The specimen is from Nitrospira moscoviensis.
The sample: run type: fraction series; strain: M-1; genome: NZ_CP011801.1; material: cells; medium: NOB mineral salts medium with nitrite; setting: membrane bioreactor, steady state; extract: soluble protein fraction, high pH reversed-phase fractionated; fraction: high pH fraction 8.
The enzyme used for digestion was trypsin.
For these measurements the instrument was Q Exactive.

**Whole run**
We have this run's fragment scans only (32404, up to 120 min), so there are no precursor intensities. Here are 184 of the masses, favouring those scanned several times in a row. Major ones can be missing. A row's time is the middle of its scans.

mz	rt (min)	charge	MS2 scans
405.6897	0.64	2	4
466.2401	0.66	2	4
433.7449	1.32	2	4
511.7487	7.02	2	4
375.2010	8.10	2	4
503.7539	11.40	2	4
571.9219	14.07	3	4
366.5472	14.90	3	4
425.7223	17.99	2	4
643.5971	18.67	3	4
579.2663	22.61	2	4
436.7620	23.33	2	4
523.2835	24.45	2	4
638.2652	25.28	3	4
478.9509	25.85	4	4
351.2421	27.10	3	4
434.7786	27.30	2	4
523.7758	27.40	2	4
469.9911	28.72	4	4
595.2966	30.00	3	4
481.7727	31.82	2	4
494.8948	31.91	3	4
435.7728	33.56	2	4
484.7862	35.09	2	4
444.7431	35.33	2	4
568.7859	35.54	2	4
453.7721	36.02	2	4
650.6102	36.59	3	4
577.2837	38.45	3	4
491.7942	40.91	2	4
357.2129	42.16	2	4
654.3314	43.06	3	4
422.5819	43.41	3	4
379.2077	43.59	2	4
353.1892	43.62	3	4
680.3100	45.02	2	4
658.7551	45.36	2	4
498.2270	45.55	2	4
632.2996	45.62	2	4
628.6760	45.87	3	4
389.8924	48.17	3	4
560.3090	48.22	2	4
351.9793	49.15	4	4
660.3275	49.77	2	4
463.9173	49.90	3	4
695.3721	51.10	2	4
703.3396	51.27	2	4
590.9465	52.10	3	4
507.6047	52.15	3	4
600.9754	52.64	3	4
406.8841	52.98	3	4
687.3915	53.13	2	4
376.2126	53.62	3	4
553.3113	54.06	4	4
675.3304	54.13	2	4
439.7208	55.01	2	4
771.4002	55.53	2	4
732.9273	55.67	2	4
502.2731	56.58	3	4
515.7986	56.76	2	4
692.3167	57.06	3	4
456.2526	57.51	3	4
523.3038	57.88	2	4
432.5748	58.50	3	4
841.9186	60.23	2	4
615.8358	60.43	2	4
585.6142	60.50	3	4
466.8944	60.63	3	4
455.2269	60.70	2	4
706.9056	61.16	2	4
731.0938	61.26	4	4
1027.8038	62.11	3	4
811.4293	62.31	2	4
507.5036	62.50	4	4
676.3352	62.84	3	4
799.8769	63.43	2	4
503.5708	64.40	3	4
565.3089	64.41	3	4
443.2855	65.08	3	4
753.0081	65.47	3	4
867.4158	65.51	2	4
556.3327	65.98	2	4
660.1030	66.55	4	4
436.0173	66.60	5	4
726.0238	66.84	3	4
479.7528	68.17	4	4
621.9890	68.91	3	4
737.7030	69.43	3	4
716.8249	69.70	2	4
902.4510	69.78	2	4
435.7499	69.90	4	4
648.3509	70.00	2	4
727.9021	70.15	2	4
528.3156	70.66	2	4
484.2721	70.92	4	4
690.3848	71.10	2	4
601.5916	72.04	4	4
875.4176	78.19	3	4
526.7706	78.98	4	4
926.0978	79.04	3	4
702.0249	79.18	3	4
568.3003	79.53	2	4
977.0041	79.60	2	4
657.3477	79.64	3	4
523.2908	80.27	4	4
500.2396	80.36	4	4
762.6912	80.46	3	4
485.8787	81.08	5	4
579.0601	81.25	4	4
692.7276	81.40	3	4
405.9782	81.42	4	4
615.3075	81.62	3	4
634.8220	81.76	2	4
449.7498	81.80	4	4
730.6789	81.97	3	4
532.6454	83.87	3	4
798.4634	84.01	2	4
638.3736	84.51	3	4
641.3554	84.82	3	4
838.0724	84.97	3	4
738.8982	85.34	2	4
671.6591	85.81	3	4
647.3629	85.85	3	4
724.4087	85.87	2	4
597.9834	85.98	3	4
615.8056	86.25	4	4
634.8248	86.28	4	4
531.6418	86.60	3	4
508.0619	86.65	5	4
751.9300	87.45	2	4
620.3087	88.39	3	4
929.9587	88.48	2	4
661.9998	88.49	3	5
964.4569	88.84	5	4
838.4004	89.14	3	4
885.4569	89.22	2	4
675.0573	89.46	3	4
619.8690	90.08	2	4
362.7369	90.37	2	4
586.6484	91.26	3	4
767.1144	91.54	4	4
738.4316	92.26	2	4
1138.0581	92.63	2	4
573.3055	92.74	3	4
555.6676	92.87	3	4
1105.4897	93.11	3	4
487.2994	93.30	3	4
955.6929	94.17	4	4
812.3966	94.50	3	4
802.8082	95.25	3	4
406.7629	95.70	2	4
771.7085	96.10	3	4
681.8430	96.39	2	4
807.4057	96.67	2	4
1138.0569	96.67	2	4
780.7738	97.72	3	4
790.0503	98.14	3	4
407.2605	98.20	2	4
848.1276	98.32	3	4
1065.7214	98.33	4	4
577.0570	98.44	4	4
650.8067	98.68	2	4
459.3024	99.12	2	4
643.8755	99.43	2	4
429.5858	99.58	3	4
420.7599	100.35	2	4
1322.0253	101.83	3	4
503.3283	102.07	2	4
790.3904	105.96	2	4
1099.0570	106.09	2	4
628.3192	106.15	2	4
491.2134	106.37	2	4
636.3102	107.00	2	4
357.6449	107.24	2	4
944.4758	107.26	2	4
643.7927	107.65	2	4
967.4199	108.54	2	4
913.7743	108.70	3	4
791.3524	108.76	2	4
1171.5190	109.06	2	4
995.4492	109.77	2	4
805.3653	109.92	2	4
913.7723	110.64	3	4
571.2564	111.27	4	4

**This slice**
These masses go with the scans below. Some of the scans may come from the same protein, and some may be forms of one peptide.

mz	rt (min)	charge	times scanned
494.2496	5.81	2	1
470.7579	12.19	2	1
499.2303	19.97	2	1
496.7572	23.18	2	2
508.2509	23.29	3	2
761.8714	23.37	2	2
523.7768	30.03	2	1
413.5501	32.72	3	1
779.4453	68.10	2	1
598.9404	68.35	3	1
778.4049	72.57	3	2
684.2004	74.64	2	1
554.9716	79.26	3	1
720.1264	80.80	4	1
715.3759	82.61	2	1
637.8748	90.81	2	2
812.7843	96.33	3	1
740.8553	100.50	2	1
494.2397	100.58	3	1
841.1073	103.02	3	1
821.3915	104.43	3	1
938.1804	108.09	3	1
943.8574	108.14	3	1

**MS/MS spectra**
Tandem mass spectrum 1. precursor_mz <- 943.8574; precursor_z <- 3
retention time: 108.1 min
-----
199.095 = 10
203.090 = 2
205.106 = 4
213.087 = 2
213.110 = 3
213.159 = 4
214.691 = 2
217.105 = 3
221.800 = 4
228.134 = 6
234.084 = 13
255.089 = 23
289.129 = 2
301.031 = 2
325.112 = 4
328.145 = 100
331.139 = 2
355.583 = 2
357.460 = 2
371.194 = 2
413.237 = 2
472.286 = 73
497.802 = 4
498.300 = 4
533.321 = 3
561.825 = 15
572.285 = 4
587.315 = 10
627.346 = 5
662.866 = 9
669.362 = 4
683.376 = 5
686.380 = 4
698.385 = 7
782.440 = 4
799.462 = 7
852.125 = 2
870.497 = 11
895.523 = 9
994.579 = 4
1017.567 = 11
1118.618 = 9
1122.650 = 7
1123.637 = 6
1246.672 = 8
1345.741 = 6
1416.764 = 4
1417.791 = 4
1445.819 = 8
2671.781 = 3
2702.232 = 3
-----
Assignment: IVAQQELIVAGM(ox)AAAVQTFALVDPSLR via the M+2 peak
Assignment confidence: probable, 90%
Annotation: 472.286 y4+; 1017.567 y9+; 870.497 y8+; 587.315 y5+; 1118.618 y10+; 895.523 b8+; 1246.672 y11+; 1122.650 b11+; 799.462 y7+; 1345.741 y12+; 228.134 y4-NH3++; 686.380 y6+; 994.579 b9+; 782.440 b7+; 1416.764 y13+; 669.362 b6+; 213.159 b2+; 213.087 internal DP; 371.194 internal QEL

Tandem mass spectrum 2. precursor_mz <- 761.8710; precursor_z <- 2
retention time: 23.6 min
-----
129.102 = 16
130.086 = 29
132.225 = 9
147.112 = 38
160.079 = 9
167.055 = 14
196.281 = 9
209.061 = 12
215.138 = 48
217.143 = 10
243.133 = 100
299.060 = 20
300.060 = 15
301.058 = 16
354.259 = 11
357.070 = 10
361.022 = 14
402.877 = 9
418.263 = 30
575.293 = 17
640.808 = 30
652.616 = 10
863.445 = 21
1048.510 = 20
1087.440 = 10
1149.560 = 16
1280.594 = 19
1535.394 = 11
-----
Assignment: LEMTGQSDKDSAIK
Assignment confidence: probable, 90%
Annotation: 243.133 b2+; 215.138 a2+; 147.112 y1+; 418.263 y4+; 640.808 y12++; 130.086 y1-NH3+; 863.445 y8+; 1048.510 y10+; 1280.594 y12+; 575.293 y11++; 1149.560 y11+; 129.102 y1-H2O+

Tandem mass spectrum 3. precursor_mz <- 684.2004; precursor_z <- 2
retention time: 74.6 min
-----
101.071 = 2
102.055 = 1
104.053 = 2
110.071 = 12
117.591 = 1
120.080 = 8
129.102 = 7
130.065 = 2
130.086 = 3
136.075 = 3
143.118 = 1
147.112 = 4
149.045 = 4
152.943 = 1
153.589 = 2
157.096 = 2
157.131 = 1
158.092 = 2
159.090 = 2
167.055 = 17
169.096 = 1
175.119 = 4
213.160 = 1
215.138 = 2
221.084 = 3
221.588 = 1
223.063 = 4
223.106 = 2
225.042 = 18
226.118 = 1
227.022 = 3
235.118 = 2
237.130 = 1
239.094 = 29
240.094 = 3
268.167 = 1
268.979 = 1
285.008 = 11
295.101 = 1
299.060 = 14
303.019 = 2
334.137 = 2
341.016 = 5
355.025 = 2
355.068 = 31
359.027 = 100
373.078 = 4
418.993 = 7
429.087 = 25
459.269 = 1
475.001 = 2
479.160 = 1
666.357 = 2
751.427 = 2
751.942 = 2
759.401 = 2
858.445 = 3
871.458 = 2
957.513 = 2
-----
Assignment: unassigned

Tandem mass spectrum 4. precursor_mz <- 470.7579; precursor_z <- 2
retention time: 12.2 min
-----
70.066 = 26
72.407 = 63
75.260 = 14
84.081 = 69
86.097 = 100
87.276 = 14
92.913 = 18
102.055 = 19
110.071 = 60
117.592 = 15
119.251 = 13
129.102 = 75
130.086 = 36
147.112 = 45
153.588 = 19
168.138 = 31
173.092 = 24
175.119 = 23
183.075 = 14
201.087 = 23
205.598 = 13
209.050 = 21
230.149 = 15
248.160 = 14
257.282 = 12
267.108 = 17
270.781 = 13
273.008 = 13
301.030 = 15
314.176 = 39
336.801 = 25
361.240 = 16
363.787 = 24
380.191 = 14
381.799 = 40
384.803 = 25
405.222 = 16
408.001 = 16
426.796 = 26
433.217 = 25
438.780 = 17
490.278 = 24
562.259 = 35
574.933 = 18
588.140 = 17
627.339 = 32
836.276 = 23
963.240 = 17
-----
Assignment: EALHELTK
Assignment confidence: confident, 99%
Annotation: 86.097 Imm-L/I; 129.102 y1-H2O+; 84.081 Imm-K-NH3; 110.071 Imm-H; 147.112 y1+; 314.176 b3+; 130.086 y1-NH3+; 562.259 b5-H2O+; 627.339 y5+; 433.217 b4-H2O+; 173.092 a2+; 490.278 y4+; 201.087 b2+; 102.055 a1+; 267.108 internal HE; 361.240 y3+; 230.149 y2-H2O+; 248.160 y2+; 380.191 internal LHE; 183.075 b2-H2O+

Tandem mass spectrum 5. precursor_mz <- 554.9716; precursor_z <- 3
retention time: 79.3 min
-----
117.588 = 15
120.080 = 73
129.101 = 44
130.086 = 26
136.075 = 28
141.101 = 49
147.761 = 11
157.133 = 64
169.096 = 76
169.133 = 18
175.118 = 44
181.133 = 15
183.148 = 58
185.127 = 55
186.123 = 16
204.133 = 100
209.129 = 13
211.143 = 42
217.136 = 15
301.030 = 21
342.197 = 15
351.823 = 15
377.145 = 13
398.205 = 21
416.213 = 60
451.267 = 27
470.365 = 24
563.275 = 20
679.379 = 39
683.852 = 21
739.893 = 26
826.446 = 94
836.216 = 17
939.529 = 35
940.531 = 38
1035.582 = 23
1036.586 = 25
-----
Assignment: LALMGRPFLTFPDGK
Assignment confidence: probable, 90%
Annotation: 204.133 y2+; 120.080 Imm-F; 157.133 a2+; 416.213 y4+; 185.127 b2+; 129.101 y1-H2O+; 130.086 y1-NH3+; 739.893 y13++; 398.205 y4-H2O+; 563.275 y5+; 186.123 y2-H2O+

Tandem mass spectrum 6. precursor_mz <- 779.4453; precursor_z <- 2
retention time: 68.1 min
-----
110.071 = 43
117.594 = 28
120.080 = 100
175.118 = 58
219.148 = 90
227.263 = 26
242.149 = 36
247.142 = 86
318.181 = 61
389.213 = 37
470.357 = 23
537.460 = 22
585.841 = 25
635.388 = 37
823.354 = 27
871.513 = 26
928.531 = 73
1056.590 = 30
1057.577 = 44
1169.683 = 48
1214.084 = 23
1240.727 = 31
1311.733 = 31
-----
Assignment: FVAALQGHVVTFLR
Assignment confidence: confident, 99%
Annotation: 120.080 Imm-F; 219.148 a2+; 247.142 b2+; 928.531 y8+; 318.181 b3+; 175.118 y1+; 1169.683 y10+; 110.071 Imm-H; 389.213 b4+; 635.388 y5+; 242.149 internal LQ; 1240.727 y11+; 1311.733 y12+; 1056.590 y9+; 871.513 y7+

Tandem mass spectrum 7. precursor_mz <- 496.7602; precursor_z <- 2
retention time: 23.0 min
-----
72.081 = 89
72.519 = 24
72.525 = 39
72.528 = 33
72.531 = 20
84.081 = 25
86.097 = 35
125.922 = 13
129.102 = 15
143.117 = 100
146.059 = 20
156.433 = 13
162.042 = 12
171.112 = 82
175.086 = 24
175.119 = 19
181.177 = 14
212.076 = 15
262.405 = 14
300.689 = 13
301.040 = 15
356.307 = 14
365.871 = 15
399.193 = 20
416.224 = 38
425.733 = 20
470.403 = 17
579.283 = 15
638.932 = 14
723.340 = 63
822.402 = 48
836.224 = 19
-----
Assignment: AVVGSYPGSR
Assignment confidence: confident, 99%
Annotation: 143.117 a2+; 72.081 Imm-V; 171.112 b2+; 723.340 y7+; 822.402 y8+; 416.224 y4+; 399.193 y4-NH3+; 175.119 y1+; 579.283 y5+

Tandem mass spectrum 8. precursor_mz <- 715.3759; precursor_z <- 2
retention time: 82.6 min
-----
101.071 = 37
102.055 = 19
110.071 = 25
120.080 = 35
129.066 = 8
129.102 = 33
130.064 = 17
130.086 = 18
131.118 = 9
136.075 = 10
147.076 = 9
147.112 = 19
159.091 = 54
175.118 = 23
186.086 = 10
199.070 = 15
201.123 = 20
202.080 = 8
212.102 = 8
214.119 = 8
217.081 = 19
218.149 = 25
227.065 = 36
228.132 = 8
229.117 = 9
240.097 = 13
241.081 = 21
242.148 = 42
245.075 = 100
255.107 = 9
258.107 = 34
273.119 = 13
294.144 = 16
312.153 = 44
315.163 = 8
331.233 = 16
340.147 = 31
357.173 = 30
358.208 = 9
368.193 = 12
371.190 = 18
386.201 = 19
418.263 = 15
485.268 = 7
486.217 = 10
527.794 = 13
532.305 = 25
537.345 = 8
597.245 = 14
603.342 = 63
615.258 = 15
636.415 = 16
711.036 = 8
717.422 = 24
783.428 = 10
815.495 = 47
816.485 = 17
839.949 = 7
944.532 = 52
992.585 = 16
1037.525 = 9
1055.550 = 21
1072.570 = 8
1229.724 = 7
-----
Assignment: EDIQEVIANSLAK
Assignment confidence: confident, 99%
Annotation: 245.075 b2+; 603.342 y6+; 944.532 y9+; 815.495 y8+; 242.148 internal IQ; 101.071 Imm-Q; 227.065 b2-H2O+; 258.107 internal QE; 129.102 y1-H2O+; 340.147 b3-H2O+; 357.173 internal DIQ; 532.305 y5+; 218.149 y2+; 201.123 y2-NH3+; 102.055 a1+; 217.081 a2+; 147.112 y1+; 386.201 internal IANS; 130.086 y1-NH3+; 371.190 internal IQE; 331.233 y3+; 615.258 b5+; 418.263 y4+; 597.245 b5-H2O+; 527.794 y10-H2O++; 240.097 internal QE-H2O; 273.119 internal ANS; 186.086 internal AN; 486.217 b4+; 255.107 internal ANS-H2O; 229.117 internal DI; 315.163 internal NSL; 202.080 internal NS

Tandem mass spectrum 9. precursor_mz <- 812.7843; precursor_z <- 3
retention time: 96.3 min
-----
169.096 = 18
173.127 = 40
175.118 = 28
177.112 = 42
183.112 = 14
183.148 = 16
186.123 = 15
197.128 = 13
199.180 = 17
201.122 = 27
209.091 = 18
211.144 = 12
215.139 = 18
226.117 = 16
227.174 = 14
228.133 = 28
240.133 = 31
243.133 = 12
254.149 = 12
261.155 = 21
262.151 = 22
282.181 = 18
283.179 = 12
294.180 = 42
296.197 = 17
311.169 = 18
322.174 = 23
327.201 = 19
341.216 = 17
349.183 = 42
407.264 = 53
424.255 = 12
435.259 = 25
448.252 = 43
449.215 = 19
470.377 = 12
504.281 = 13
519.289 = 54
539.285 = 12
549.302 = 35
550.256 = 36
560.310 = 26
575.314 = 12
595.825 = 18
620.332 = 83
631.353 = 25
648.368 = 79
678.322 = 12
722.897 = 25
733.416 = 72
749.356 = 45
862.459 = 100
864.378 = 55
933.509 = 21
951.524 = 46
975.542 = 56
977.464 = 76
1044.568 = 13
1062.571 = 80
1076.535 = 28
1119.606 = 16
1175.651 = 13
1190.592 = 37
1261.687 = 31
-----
Assignment: ISIGALTHSAPAAALSLELTAVSSR
Assignment confidence: confident, 99%
Annotation: 862.459 y8+; 620.332 y6+; 1062.571 y10+; 733.416 y7+; 975.542 y9+; 519.289 y5+; 951.524 b10+; 448.252 y4+; 349.183 y3+; 173.127 a2+; 1261.687 b14+; 240.133 internal APA; 175.118 y1+; 201.122 b2+; 560.310 b12++; 631.353 b14++; 262.151 y2+; 933.509 b10-H2O+; 327.201 internal AAAL; 215.139 internal LT; 169.096 internal AP; 311.169 internal APAA; 595.825 b13++; 296.197 b3-H2O+; 1119.606 b12+; 183.112 b2-H2O+; 1044.568 b22++; 197.128 internal LT-H2O; 1175.651 y11+; 424.255 b5-H2O+; 243.133 internal LE

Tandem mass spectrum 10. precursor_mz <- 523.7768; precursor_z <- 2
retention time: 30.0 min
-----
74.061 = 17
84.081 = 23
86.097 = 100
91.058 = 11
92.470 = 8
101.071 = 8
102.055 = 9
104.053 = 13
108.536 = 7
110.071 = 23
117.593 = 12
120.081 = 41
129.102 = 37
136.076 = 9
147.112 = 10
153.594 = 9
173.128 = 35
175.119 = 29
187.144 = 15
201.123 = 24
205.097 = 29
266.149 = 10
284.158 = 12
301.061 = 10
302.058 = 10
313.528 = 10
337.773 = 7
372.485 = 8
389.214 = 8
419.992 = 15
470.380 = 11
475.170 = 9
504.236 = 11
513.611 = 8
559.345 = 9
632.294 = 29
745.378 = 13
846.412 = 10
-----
Assignment: LSTLQDVDR
Assignment confidence: confident, 99%
Annotation: 86.097 Imm-L/I; 173.128 a2+; 175.119 y1+; 632.294 y5+; 201.123 b2+; 74.061 Imm-T; 745.378 y6+; 284.158 b3-H2O+; 504.236 y4+; 389.214 y3+; 101.071 Imm-Q

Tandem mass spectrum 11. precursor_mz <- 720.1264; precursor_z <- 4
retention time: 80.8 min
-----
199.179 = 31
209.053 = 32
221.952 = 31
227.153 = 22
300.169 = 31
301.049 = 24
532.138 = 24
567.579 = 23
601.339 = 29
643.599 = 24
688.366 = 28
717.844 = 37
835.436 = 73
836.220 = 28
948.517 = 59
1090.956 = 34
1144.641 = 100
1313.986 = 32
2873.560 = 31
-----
Assignment: LWGEPLRPFHAEYHPVIFSAIQNR
Assignment confidence: probable, 90%
Annotation: 1144.641 y10+; 835.436 y7+; 948.517 y8+; 300.169 b2+; 601.339 y5+; 688.366 y6+

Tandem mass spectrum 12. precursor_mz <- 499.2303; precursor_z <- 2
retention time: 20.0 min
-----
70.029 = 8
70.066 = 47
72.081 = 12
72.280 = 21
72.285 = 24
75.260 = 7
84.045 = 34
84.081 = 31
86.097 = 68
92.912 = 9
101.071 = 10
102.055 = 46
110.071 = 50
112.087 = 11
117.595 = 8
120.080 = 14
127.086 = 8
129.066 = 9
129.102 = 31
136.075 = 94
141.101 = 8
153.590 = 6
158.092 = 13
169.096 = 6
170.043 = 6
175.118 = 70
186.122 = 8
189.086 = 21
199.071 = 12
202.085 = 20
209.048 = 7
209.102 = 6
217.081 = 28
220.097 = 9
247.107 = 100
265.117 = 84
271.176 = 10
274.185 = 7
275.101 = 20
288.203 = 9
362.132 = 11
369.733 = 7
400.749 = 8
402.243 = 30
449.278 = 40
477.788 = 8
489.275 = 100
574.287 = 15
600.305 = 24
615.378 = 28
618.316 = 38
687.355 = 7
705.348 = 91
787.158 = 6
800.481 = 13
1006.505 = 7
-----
Assignment: EYSESNLR
Assignment confidence: confident, 99%
Annotation: 489.275 y4+; 136.075 Imm-Y; 705.348 y6+; 265.117 a2+; 175.118 y1+; 86.097 Imm-L/I; 102.055 a1+; 618.316 y5+; 84.045 Imm-E-H2O; 402.243 y3+; 217.081 internal SE; 600.305 y5-H2O+; 189.086 internal SE-CO; 275.101 b2-H2O+; 158.092 y1-NH3+; 199.071 internal SE-H2O; 112.087 Imm-R-NH3; 362.132 b3-H2O+; 271.176 y2-NH3+; 288.203 y2+

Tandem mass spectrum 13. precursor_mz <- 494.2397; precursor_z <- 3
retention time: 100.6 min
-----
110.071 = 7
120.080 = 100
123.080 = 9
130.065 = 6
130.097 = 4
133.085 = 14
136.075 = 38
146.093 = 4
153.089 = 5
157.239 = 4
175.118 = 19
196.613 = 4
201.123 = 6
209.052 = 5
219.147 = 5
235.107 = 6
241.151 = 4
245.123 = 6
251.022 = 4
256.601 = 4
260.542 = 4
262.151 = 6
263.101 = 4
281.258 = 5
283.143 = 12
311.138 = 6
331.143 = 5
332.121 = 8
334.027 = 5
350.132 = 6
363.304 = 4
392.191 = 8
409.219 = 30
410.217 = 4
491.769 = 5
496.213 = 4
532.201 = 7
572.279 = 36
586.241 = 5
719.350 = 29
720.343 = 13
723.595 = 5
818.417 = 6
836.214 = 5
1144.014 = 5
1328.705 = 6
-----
Assignment: EAFDSLVFYFSR
Assignment confidence: confident, 99%
Annotation: 120.080 Imm-F; 136.075 Imm-Y; 572.279 y4+; 409.219 y3+; 719.350 y5+; 175.118 y1+; 283.143 internal FY-CO; 392.191 y3-NH3+; 332.121 internal FDS-H2O; 532.201 b5-H2O+; 201.123 internal SL; 245.123 y2-NH3+; 818.417 y6+; 262.151 y2+; 311.138 internal FY; 350.132 internal FDS; 235.107 internal FS; 263.101 internal FD

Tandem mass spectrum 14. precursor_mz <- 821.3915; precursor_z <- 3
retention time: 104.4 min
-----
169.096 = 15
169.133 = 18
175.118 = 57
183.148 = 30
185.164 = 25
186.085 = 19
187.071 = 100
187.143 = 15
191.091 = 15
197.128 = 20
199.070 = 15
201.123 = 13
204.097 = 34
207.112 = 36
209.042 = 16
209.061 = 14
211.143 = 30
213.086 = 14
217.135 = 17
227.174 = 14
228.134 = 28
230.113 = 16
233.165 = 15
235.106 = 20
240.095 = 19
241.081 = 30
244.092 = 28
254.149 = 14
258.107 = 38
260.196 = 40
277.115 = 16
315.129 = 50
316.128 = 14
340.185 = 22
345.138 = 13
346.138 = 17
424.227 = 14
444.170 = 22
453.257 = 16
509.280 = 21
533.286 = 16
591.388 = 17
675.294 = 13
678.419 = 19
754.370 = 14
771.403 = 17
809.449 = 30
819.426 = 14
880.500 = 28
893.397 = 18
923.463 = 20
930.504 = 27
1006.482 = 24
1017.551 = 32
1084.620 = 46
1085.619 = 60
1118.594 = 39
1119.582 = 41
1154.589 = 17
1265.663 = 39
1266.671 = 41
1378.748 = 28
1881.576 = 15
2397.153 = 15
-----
Assignment: DAQESFENYLFTHAMSFALLK
Assignment confidence: confident, 99%
Annotation: 187.071 b2+; 315.129 b3+; 1266.671 y11+ isotope; 260.196 y2+; 1118.594 y10+; 1265.663 y11+; 1017.551 y9+; 809.449 y7+; 880.500 y8+; 1378.748 y12+; 444.170 b4+; 509.280 y9++; 678.419 y6+; 771.403 y13++; 591.388 y5+; 187.143 y3++; 819.426 y14-H2O++; 345.138 internal QES

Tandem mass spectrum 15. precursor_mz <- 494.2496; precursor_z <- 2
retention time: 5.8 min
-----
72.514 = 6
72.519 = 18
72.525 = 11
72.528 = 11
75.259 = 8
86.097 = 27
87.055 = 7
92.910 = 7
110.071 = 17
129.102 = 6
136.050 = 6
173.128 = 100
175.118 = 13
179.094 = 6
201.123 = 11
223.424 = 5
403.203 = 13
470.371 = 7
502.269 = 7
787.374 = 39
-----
Assignment: SIGNNVNNR
Assignment confidence: confident, 99%
Annotation: 173.128 a2+; 787.374 y7+; 86.097 Imm-L/I; 403.203 y3+; 175.118 y1+; 201.123 b2+; 87.055 Imm-N; 502.269 y4+

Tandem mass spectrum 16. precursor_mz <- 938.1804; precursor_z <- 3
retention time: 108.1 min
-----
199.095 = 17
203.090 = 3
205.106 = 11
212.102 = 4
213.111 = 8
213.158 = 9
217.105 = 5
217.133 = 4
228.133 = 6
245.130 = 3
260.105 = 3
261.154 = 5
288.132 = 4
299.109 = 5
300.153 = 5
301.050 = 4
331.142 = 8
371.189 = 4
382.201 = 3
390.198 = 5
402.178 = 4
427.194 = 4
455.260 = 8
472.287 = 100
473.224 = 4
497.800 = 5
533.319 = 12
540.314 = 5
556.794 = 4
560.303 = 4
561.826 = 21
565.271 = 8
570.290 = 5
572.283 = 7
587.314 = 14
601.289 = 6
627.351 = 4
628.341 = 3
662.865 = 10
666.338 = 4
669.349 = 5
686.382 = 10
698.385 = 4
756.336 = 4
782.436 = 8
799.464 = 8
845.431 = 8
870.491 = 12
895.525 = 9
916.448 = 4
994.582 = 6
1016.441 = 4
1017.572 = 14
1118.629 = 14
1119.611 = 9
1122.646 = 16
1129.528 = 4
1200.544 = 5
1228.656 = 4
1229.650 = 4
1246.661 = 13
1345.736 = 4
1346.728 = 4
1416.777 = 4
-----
Assignment: IVAQQELIVAGMAAAVQTFALVDPSLR via the M+1 peak
Assignment confidence: confident, 99%
Annotation: 472.287 y4+; 1122.646 b11+; 1017.572 y9+; 587.314 y5+; 1118.629 y10+; 1246.661 y11+; 870.491 y8+; 686.382 y6+; 213.158 b2+; 895.525 b8+; 782.436 b7+; 799.464 y7+; 331.142 internal AGMA; 455.260 y4-NH3+; 228.133 y4-NH3++; 994.582 b9+; 570.290 y5-NH3+; 669.349 b6+; 540.314 b5+; 1346.728 y12+ isotope; 1416.777 y13+; 1229.650 y11-NH3+; 371.189 internal QEL; 1228.656 y11-H2O+; 1345.736 y12+; 260.105 internal AGM

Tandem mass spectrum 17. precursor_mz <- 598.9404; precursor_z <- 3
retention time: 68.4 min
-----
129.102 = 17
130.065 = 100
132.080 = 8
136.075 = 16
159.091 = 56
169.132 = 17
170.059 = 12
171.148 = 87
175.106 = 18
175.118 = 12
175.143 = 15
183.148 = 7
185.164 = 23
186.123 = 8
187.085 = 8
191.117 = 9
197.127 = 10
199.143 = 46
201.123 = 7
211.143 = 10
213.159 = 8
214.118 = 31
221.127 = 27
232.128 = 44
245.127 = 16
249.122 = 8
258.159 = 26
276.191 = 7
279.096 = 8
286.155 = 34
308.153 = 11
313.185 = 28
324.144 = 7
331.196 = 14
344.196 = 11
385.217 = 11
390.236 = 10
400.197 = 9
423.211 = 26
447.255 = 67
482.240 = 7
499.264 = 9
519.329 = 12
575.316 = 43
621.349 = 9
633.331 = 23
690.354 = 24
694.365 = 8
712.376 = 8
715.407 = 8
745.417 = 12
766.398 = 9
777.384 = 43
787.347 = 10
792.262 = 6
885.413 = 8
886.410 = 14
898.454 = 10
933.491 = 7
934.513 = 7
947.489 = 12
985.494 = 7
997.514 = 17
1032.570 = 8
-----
Assignment: unassigned

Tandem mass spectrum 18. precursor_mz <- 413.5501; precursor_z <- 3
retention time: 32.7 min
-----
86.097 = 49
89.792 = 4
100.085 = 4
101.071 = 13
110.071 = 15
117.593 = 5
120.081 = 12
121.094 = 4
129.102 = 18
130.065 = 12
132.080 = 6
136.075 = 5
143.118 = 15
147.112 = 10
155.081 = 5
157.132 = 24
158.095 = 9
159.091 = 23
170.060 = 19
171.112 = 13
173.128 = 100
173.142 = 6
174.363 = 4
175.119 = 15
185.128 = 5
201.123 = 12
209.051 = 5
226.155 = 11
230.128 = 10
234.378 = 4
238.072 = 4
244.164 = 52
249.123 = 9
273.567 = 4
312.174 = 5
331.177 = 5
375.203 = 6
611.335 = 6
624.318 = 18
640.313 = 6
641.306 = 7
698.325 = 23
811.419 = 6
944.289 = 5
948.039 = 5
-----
Assignment: WAVALGGGTNHR
Assignment confidence: probable, 90%
Annotation: 86.097 Imm-L/I; 159.091 Imm-W; 698.325 y7+; 110.071 Imm-H; 175.119 y1+; 230.128 a2+; 158.095 y1-NH3+; 641.306 y6+; 811.419 y8+; 312.174 y2+

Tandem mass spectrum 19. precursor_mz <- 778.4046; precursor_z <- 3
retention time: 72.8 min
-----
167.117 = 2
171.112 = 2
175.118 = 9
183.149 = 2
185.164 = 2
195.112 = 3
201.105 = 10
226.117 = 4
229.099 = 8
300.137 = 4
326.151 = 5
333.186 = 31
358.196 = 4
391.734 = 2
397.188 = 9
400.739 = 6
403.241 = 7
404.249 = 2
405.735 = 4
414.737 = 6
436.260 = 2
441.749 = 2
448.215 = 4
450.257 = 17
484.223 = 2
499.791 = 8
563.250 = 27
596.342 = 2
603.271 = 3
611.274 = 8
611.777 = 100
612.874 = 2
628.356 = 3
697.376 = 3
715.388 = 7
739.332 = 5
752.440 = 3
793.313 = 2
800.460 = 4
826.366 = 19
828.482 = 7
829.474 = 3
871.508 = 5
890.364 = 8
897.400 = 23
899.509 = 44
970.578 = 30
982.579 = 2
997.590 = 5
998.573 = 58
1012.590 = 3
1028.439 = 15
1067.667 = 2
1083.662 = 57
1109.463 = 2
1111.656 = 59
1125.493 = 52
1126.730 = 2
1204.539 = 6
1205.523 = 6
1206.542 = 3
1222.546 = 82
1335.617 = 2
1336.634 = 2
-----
Assignment: VFRPQSIAVLPPMASQYDSAR
Assignment confidence: confident, 99%
Annotation: 611.777 y11++; 1222.546 y11+; 1111.656 b10+; 998.573 b9+; 1083.662 a10+; 1125.493 y10+; 899.509 b8+; 333.186 y3+; 970.578 a9+; 563.250 y10++; 897.400 y8+; 826.366 y7+; 450.257 b8++; 1028.439 y9+; 201.105 internal PM-CO; 175.118 y1+; 397.188 internal PPMA; 229.099 internal PM; 611.274 y5+; 499.791 b9++; 715.388 b6+; 403.241 b3+; 414.737 b7++; 1205.523 y11-NH3+; 1204.539 y11-H2O+; 871.508 a8+; 326.151 internal PPM; 739.332 y6+; 405.735 b7-H2O++; 226.117 internal PQ; 300.137 internal PMA; 448.215 y4+; 358.196 b6++; 195.112 internal PP; 628.356 b5+; 697.376 b6-H2O+; 171.112 internal AV; 1335.617 y12+; 484.223 internal PPMAS; 596.342 b11-NH3++; 167.117 internal PP-CO

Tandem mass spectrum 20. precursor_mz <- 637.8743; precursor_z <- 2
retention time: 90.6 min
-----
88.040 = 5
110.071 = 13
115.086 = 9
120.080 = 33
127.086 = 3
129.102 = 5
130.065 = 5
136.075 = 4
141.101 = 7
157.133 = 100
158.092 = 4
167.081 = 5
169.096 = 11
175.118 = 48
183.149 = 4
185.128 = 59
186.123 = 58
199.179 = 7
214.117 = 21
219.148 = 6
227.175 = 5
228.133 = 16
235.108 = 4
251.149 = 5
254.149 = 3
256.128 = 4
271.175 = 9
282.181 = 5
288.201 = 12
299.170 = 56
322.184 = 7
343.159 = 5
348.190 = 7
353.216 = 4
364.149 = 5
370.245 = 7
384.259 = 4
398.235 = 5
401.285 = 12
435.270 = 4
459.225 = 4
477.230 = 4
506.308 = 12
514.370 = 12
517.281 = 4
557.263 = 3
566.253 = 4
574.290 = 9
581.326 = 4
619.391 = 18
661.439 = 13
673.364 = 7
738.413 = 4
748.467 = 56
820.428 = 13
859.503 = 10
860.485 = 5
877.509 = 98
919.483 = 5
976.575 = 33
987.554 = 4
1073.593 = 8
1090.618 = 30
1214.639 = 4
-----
Assignment: ALNVESFLIIR
Assignment confidence: confident, 99%
Annotation: 157.133 a2+; 877.509 y7+; 185.128 b2+; 186.123 internal NV-CO; 299.170 b3+; 748.467 y6+; 175.118 y1+; 120.080 Imm-F; 976.575 y8+; 1090.618 y9+; 214.117 internal NV; 228.133 internal LN; 661.439 y5+; 288.201 y2+; 401.285 y3+; 514.370 y4+; 859.503 y7-H2O+; 271.175 a3+; 1073.593 y9-NH3+; 199.179 internal LI-CO; 370.245 a4+; 348.190 internal SFL; 227.175 internal LI; 398.235 b4+; 860.485 y7-NH3+; 364.149 internal ESF; 343.159 internal NVE; 158.092 y1-NH3+; 235.108 internal SF; 987.554 b9+; 477.230 internal ESFL; 384.259 y3-NH3+

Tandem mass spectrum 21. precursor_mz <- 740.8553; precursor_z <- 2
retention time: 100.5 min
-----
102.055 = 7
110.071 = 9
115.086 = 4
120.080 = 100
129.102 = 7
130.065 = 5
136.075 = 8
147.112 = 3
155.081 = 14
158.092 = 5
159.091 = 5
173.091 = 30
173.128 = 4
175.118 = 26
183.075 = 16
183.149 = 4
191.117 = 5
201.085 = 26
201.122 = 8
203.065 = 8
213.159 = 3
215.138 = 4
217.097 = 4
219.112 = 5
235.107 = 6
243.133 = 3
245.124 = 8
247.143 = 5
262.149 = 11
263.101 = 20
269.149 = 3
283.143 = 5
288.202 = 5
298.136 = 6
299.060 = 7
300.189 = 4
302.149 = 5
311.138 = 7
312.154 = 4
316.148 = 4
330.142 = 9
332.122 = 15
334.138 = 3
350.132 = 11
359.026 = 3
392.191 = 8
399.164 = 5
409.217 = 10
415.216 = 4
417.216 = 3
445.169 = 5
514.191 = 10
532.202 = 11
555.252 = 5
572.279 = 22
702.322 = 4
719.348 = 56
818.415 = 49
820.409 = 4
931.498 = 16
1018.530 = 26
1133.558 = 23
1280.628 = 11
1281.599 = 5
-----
Same neutral mass as scan 13, at another charge and at about the same time. Shared peaks include that scan's y1+, y2+, y3+, y4+, y5+ and y6+.
Assignment: EAFDSLVFYFSR
Assignment confidence: confident, 99%
Annotation: 120.080 Imm-F; 719.348 y5+; 818.415 y6+; 173.091 a2+; 175.118 y1+; 201.085 b2+; 1018.530 y8+; 1133.558 y9+; 572.279 y4+; 263.101 internal FD; 183.075 b2-H2O+; 931.498 y7+; 332.122 internal FDS-H2O; 262.149 y2+; 1280.628 y10+; 532.202 b5-H2O+; 350.132 internal FDS; 409.217 y3+; 330.142 b3-H2O+; 136.075 Imm-Y; 201.122 internal SL; 203.065 internal DS; 392.191 y3-NH3+; 245.124 y2-NH3+; 311.138 internal FY; 102.055 a1+; 235.107 internal FS; 298.136 internal DSL-H2O; 445.169 b4-H2O+; 283.143 internal FY-CO; 158.092 y1-NH3+; 191.117 internal AF-CO; 247.143 internal VF; 555.252 y4-NH3+; 219.112 internal AF; 300.189 internal SLV; 316.148 internal DSL; 173.128 internal SL-CO; 415.216 internal DSLV; 702.322 y5-NH3+; 217.097 internal FS-H2O; 213.159 internal LV; 334.138 internal AFD

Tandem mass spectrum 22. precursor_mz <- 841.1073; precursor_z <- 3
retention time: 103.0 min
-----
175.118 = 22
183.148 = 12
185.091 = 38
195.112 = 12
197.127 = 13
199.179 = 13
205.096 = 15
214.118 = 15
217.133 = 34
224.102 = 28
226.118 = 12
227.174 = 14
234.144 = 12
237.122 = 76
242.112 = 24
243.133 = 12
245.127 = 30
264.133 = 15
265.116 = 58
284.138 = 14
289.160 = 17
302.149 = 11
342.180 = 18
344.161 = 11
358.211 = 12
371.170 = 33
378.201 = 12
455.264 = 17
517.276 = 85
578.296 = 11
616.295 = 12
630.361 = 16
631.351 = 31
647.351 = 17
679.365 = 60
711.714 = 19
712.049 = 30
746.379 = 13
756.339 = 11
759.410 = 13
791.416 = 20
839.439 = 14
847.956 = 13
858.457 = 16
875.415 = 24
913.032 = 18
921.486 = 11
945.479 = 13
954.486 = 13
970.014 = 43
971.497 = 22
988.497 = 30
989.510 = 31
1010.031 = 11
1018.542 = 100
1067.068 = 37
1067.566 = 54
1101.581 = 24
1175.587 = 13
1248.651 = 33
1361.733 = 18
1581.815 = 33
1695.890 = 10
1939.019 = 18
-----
Assignment: FGPSPPPFLGYLFLLEDRDNVK
Assignment confidence: confident, 99%
Annotation: 1018.542 y17++; 1067.566 y18++ isotope; 970.014 y16++; 1067.068 y18++; 371.170 b4-H2O+; 1248.651 y10+; 1581.815 y13+; 631.351 y5+; 988.497 y8+; 224.102 internal GPS-H2O; 1101.581 y9+; 242.112 internal GPS; 875.415 y7+; 791.416 y13++; 342.180 internal PPF; 1939.019 y16+; 1361.733 y11+; 455.264 internal PPFL; 205.096 b2+; 839.439 y14-NH3++; 284.138 b3-H2O+; 746.379 y6+; 847.956 y14++; 358.211 internal PFL; 921.486 y15++; 1010.031 y17-NH3++; 302.149 b3+; 578.296 internal PFLGY

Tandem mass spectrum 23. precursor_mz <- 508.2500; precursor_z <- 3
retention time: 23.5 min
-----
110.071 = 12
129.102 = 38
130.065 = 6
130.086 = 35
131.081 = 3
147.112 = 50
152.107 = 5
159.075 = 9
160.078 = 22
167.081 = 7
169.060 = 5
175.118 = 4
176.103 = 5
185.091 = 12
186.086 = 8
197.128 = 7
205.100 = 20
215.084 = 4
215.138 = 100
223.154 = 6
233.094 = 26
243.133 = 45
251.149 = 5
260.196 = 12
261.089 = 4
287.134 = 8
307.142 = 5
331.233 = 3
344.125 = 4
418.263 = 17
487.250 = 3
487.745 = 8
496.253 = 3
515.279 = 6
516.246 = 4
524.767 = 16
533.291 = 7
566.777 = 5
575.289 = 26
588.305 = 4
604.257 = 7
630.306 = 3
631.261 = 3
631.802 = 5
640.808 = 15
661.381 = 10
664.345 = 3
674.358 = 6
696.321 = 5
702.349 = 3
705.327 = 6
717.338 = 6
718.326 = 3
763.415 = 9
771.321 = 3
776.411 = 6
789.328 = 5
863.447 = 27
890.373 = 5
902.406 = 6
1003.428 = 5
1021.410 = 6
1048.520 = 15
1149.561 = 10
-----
Same neutral mass as scan 2, at another charge and at about the same time. Shared peaks include that scan's b2+, y1+, y4+, y8+, y10+, y11+, y11++ and y12++.
Assignment: LEMTGQSDKDSAIK
Assignment confidence: confident, 99%
Annotation: 215.138 a2+; 147.112 y1+; 243.133 b2+; 129.102 y1-H2O+; 130.086 y1-NH3+; 863.447 y8+; 575.289 y11++; 233.094 internal MT; 205.100 internal MT-CO; 418.263 y4+; 524.767 y10++; 1048.520 y10+; 640.808 y12++; 260.196 y2+; 1149.561 y11+; 661.381 y6+; 159.075 internal TG; 487.745 y9-NH3++; 287.134 internal TGQ; 186.086 internal GQ; 533.291 y5+; 776.411 y7+; 705.327 y13++; 515.279 y5-H2O+; 696.321 y13-H2O++; 631.802 y12-H2O++; 566.777 y11-NH3++; 215.084 internal MT-H2O; 261.089 internal EM; 516.246 y10-NH3++; 496.253 y9++; 331.233 y3+; 131.081 internal TG-CO; 487.250 y9-H2O++

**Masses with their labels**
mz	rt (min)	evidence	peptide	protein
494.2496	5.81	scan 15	SIGNNVNNR	paeR7IR
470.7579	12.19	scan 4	EALHELTK	Multidrug resistance ABC transporter ATP-binding and permease (A0A0K2GDZ0)
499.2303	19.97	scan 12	EYSESNLR	Multidrug resistance ABC transporter ATP-binding and permease (A0A0K2GDZ0)
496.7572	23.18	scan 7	AVVGSYPGSR	Phytanoyl-CoA dioxygenase (A0A0K2GB10)
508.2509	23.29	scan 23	LEMTGQSDKDSAIK	Lipoprotein (A0A0K2GCM1)
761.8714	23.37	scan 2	LEMTGQSDKDSAIK	Lipoprotein (A0A0K2GCM1)
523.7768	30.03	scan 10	LSTLQDVDR	Multidrug resistance ABC transporter ATP-binding and permease (A0A0K2GDZ0)
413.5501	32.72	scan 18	WAVALGGGTNHR	nadC
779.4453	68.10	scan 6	FVAALQGHVVTFLR	paeR7IR
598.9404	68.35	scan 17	unlabelled	-
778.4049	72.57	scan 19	VFRPQSIAVLPPMASQYDSAR	Lipoprotein (A0A0K2GCM1)
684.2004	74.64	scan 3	unlabelled	-
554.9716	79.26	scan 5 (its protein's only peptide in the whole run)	LALMGRPFLTFPDGK	Uncharacterized protein (A0A0K2GGF5) (rests on one peptide)
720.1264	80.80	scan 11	LWGEPLRPFHAEYHPVIFSAIQNR	Phytanoyl-CoA dioxygenase (A0A0K2GB10)
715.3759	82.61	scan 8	EDIQEVIANSLAK	Lipoprotein (A0A0K2GCM1)
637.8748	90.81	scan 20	ALNVESFLIIR	Lipoprotein (A0A0K2GCM1)
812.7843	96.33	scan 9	ISIGALTHSAPAAALSLELTAVSSR	nadC
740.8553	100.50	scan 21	EAFDSLVFYFSR	Lipoprotein (A0A0K2GCM1)
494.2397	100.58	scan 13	EAFDSLVFYFSR	Lipoprotein (A0A0K2GCM1)
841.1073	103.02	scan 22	FGPSPPPFLGYLFLLEDRDNVK	paeR7IR
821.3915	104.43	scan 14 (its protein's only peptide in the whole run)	DAQESFENYLFTHAMSFALLK	HPr kinase (A0A0K2GD44) (rests on one peptide)
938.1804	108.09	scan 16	IVAQQELIVAGMAAAVQTFALVDPSLR via the M+1 peak	nadC
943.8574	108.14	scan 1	IVAQQELIVAGM(ox)AAAVQTFALVDPSLR via the M+2 peak	nadC

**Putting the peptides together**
- Scans 1, 9, 16 and 18: 3 peptides of Probable nicotinate-nucleotide pyrophosphorylase [carboxylating] (nadC, A0A0K2GD52). These scans cover residues 42-68, 146-157 and 264-288 of its 293 residues.
- Scans 2, 8, 13, 19, 20, 21 and 23: 5 peptides of Lipoprotein (NITMOv2_2289, A0A0K2GCM1). These scans cover residues 37-70, 92-117 and 121-131 of its 205 residues.
- Scans 4, 10 and 12: 3 peptides of Multidrug resistance ABC transporter ATP-binding and permease (NITMOv2_2407, A0A0K2GDZ0). These scans cover residues 227-234, 513-520 and 531-539 of its 574 residues.
- Scans 6, 15 and 22: 3 peptides of Type-2 restriction enzyme PaeR7I (paeR7IR, A0A0K2GCR1). These scans cover residues 107-115, 135-156 and 235-248 of its 252 residues.
- Scans 7 and 11: 2 peptides of Phytanoyl-CoA dioxygenase (NITMOv2_1349, A0A0K2GB10). These scans cover residues 54-63 and 80-103 of its 252 residues.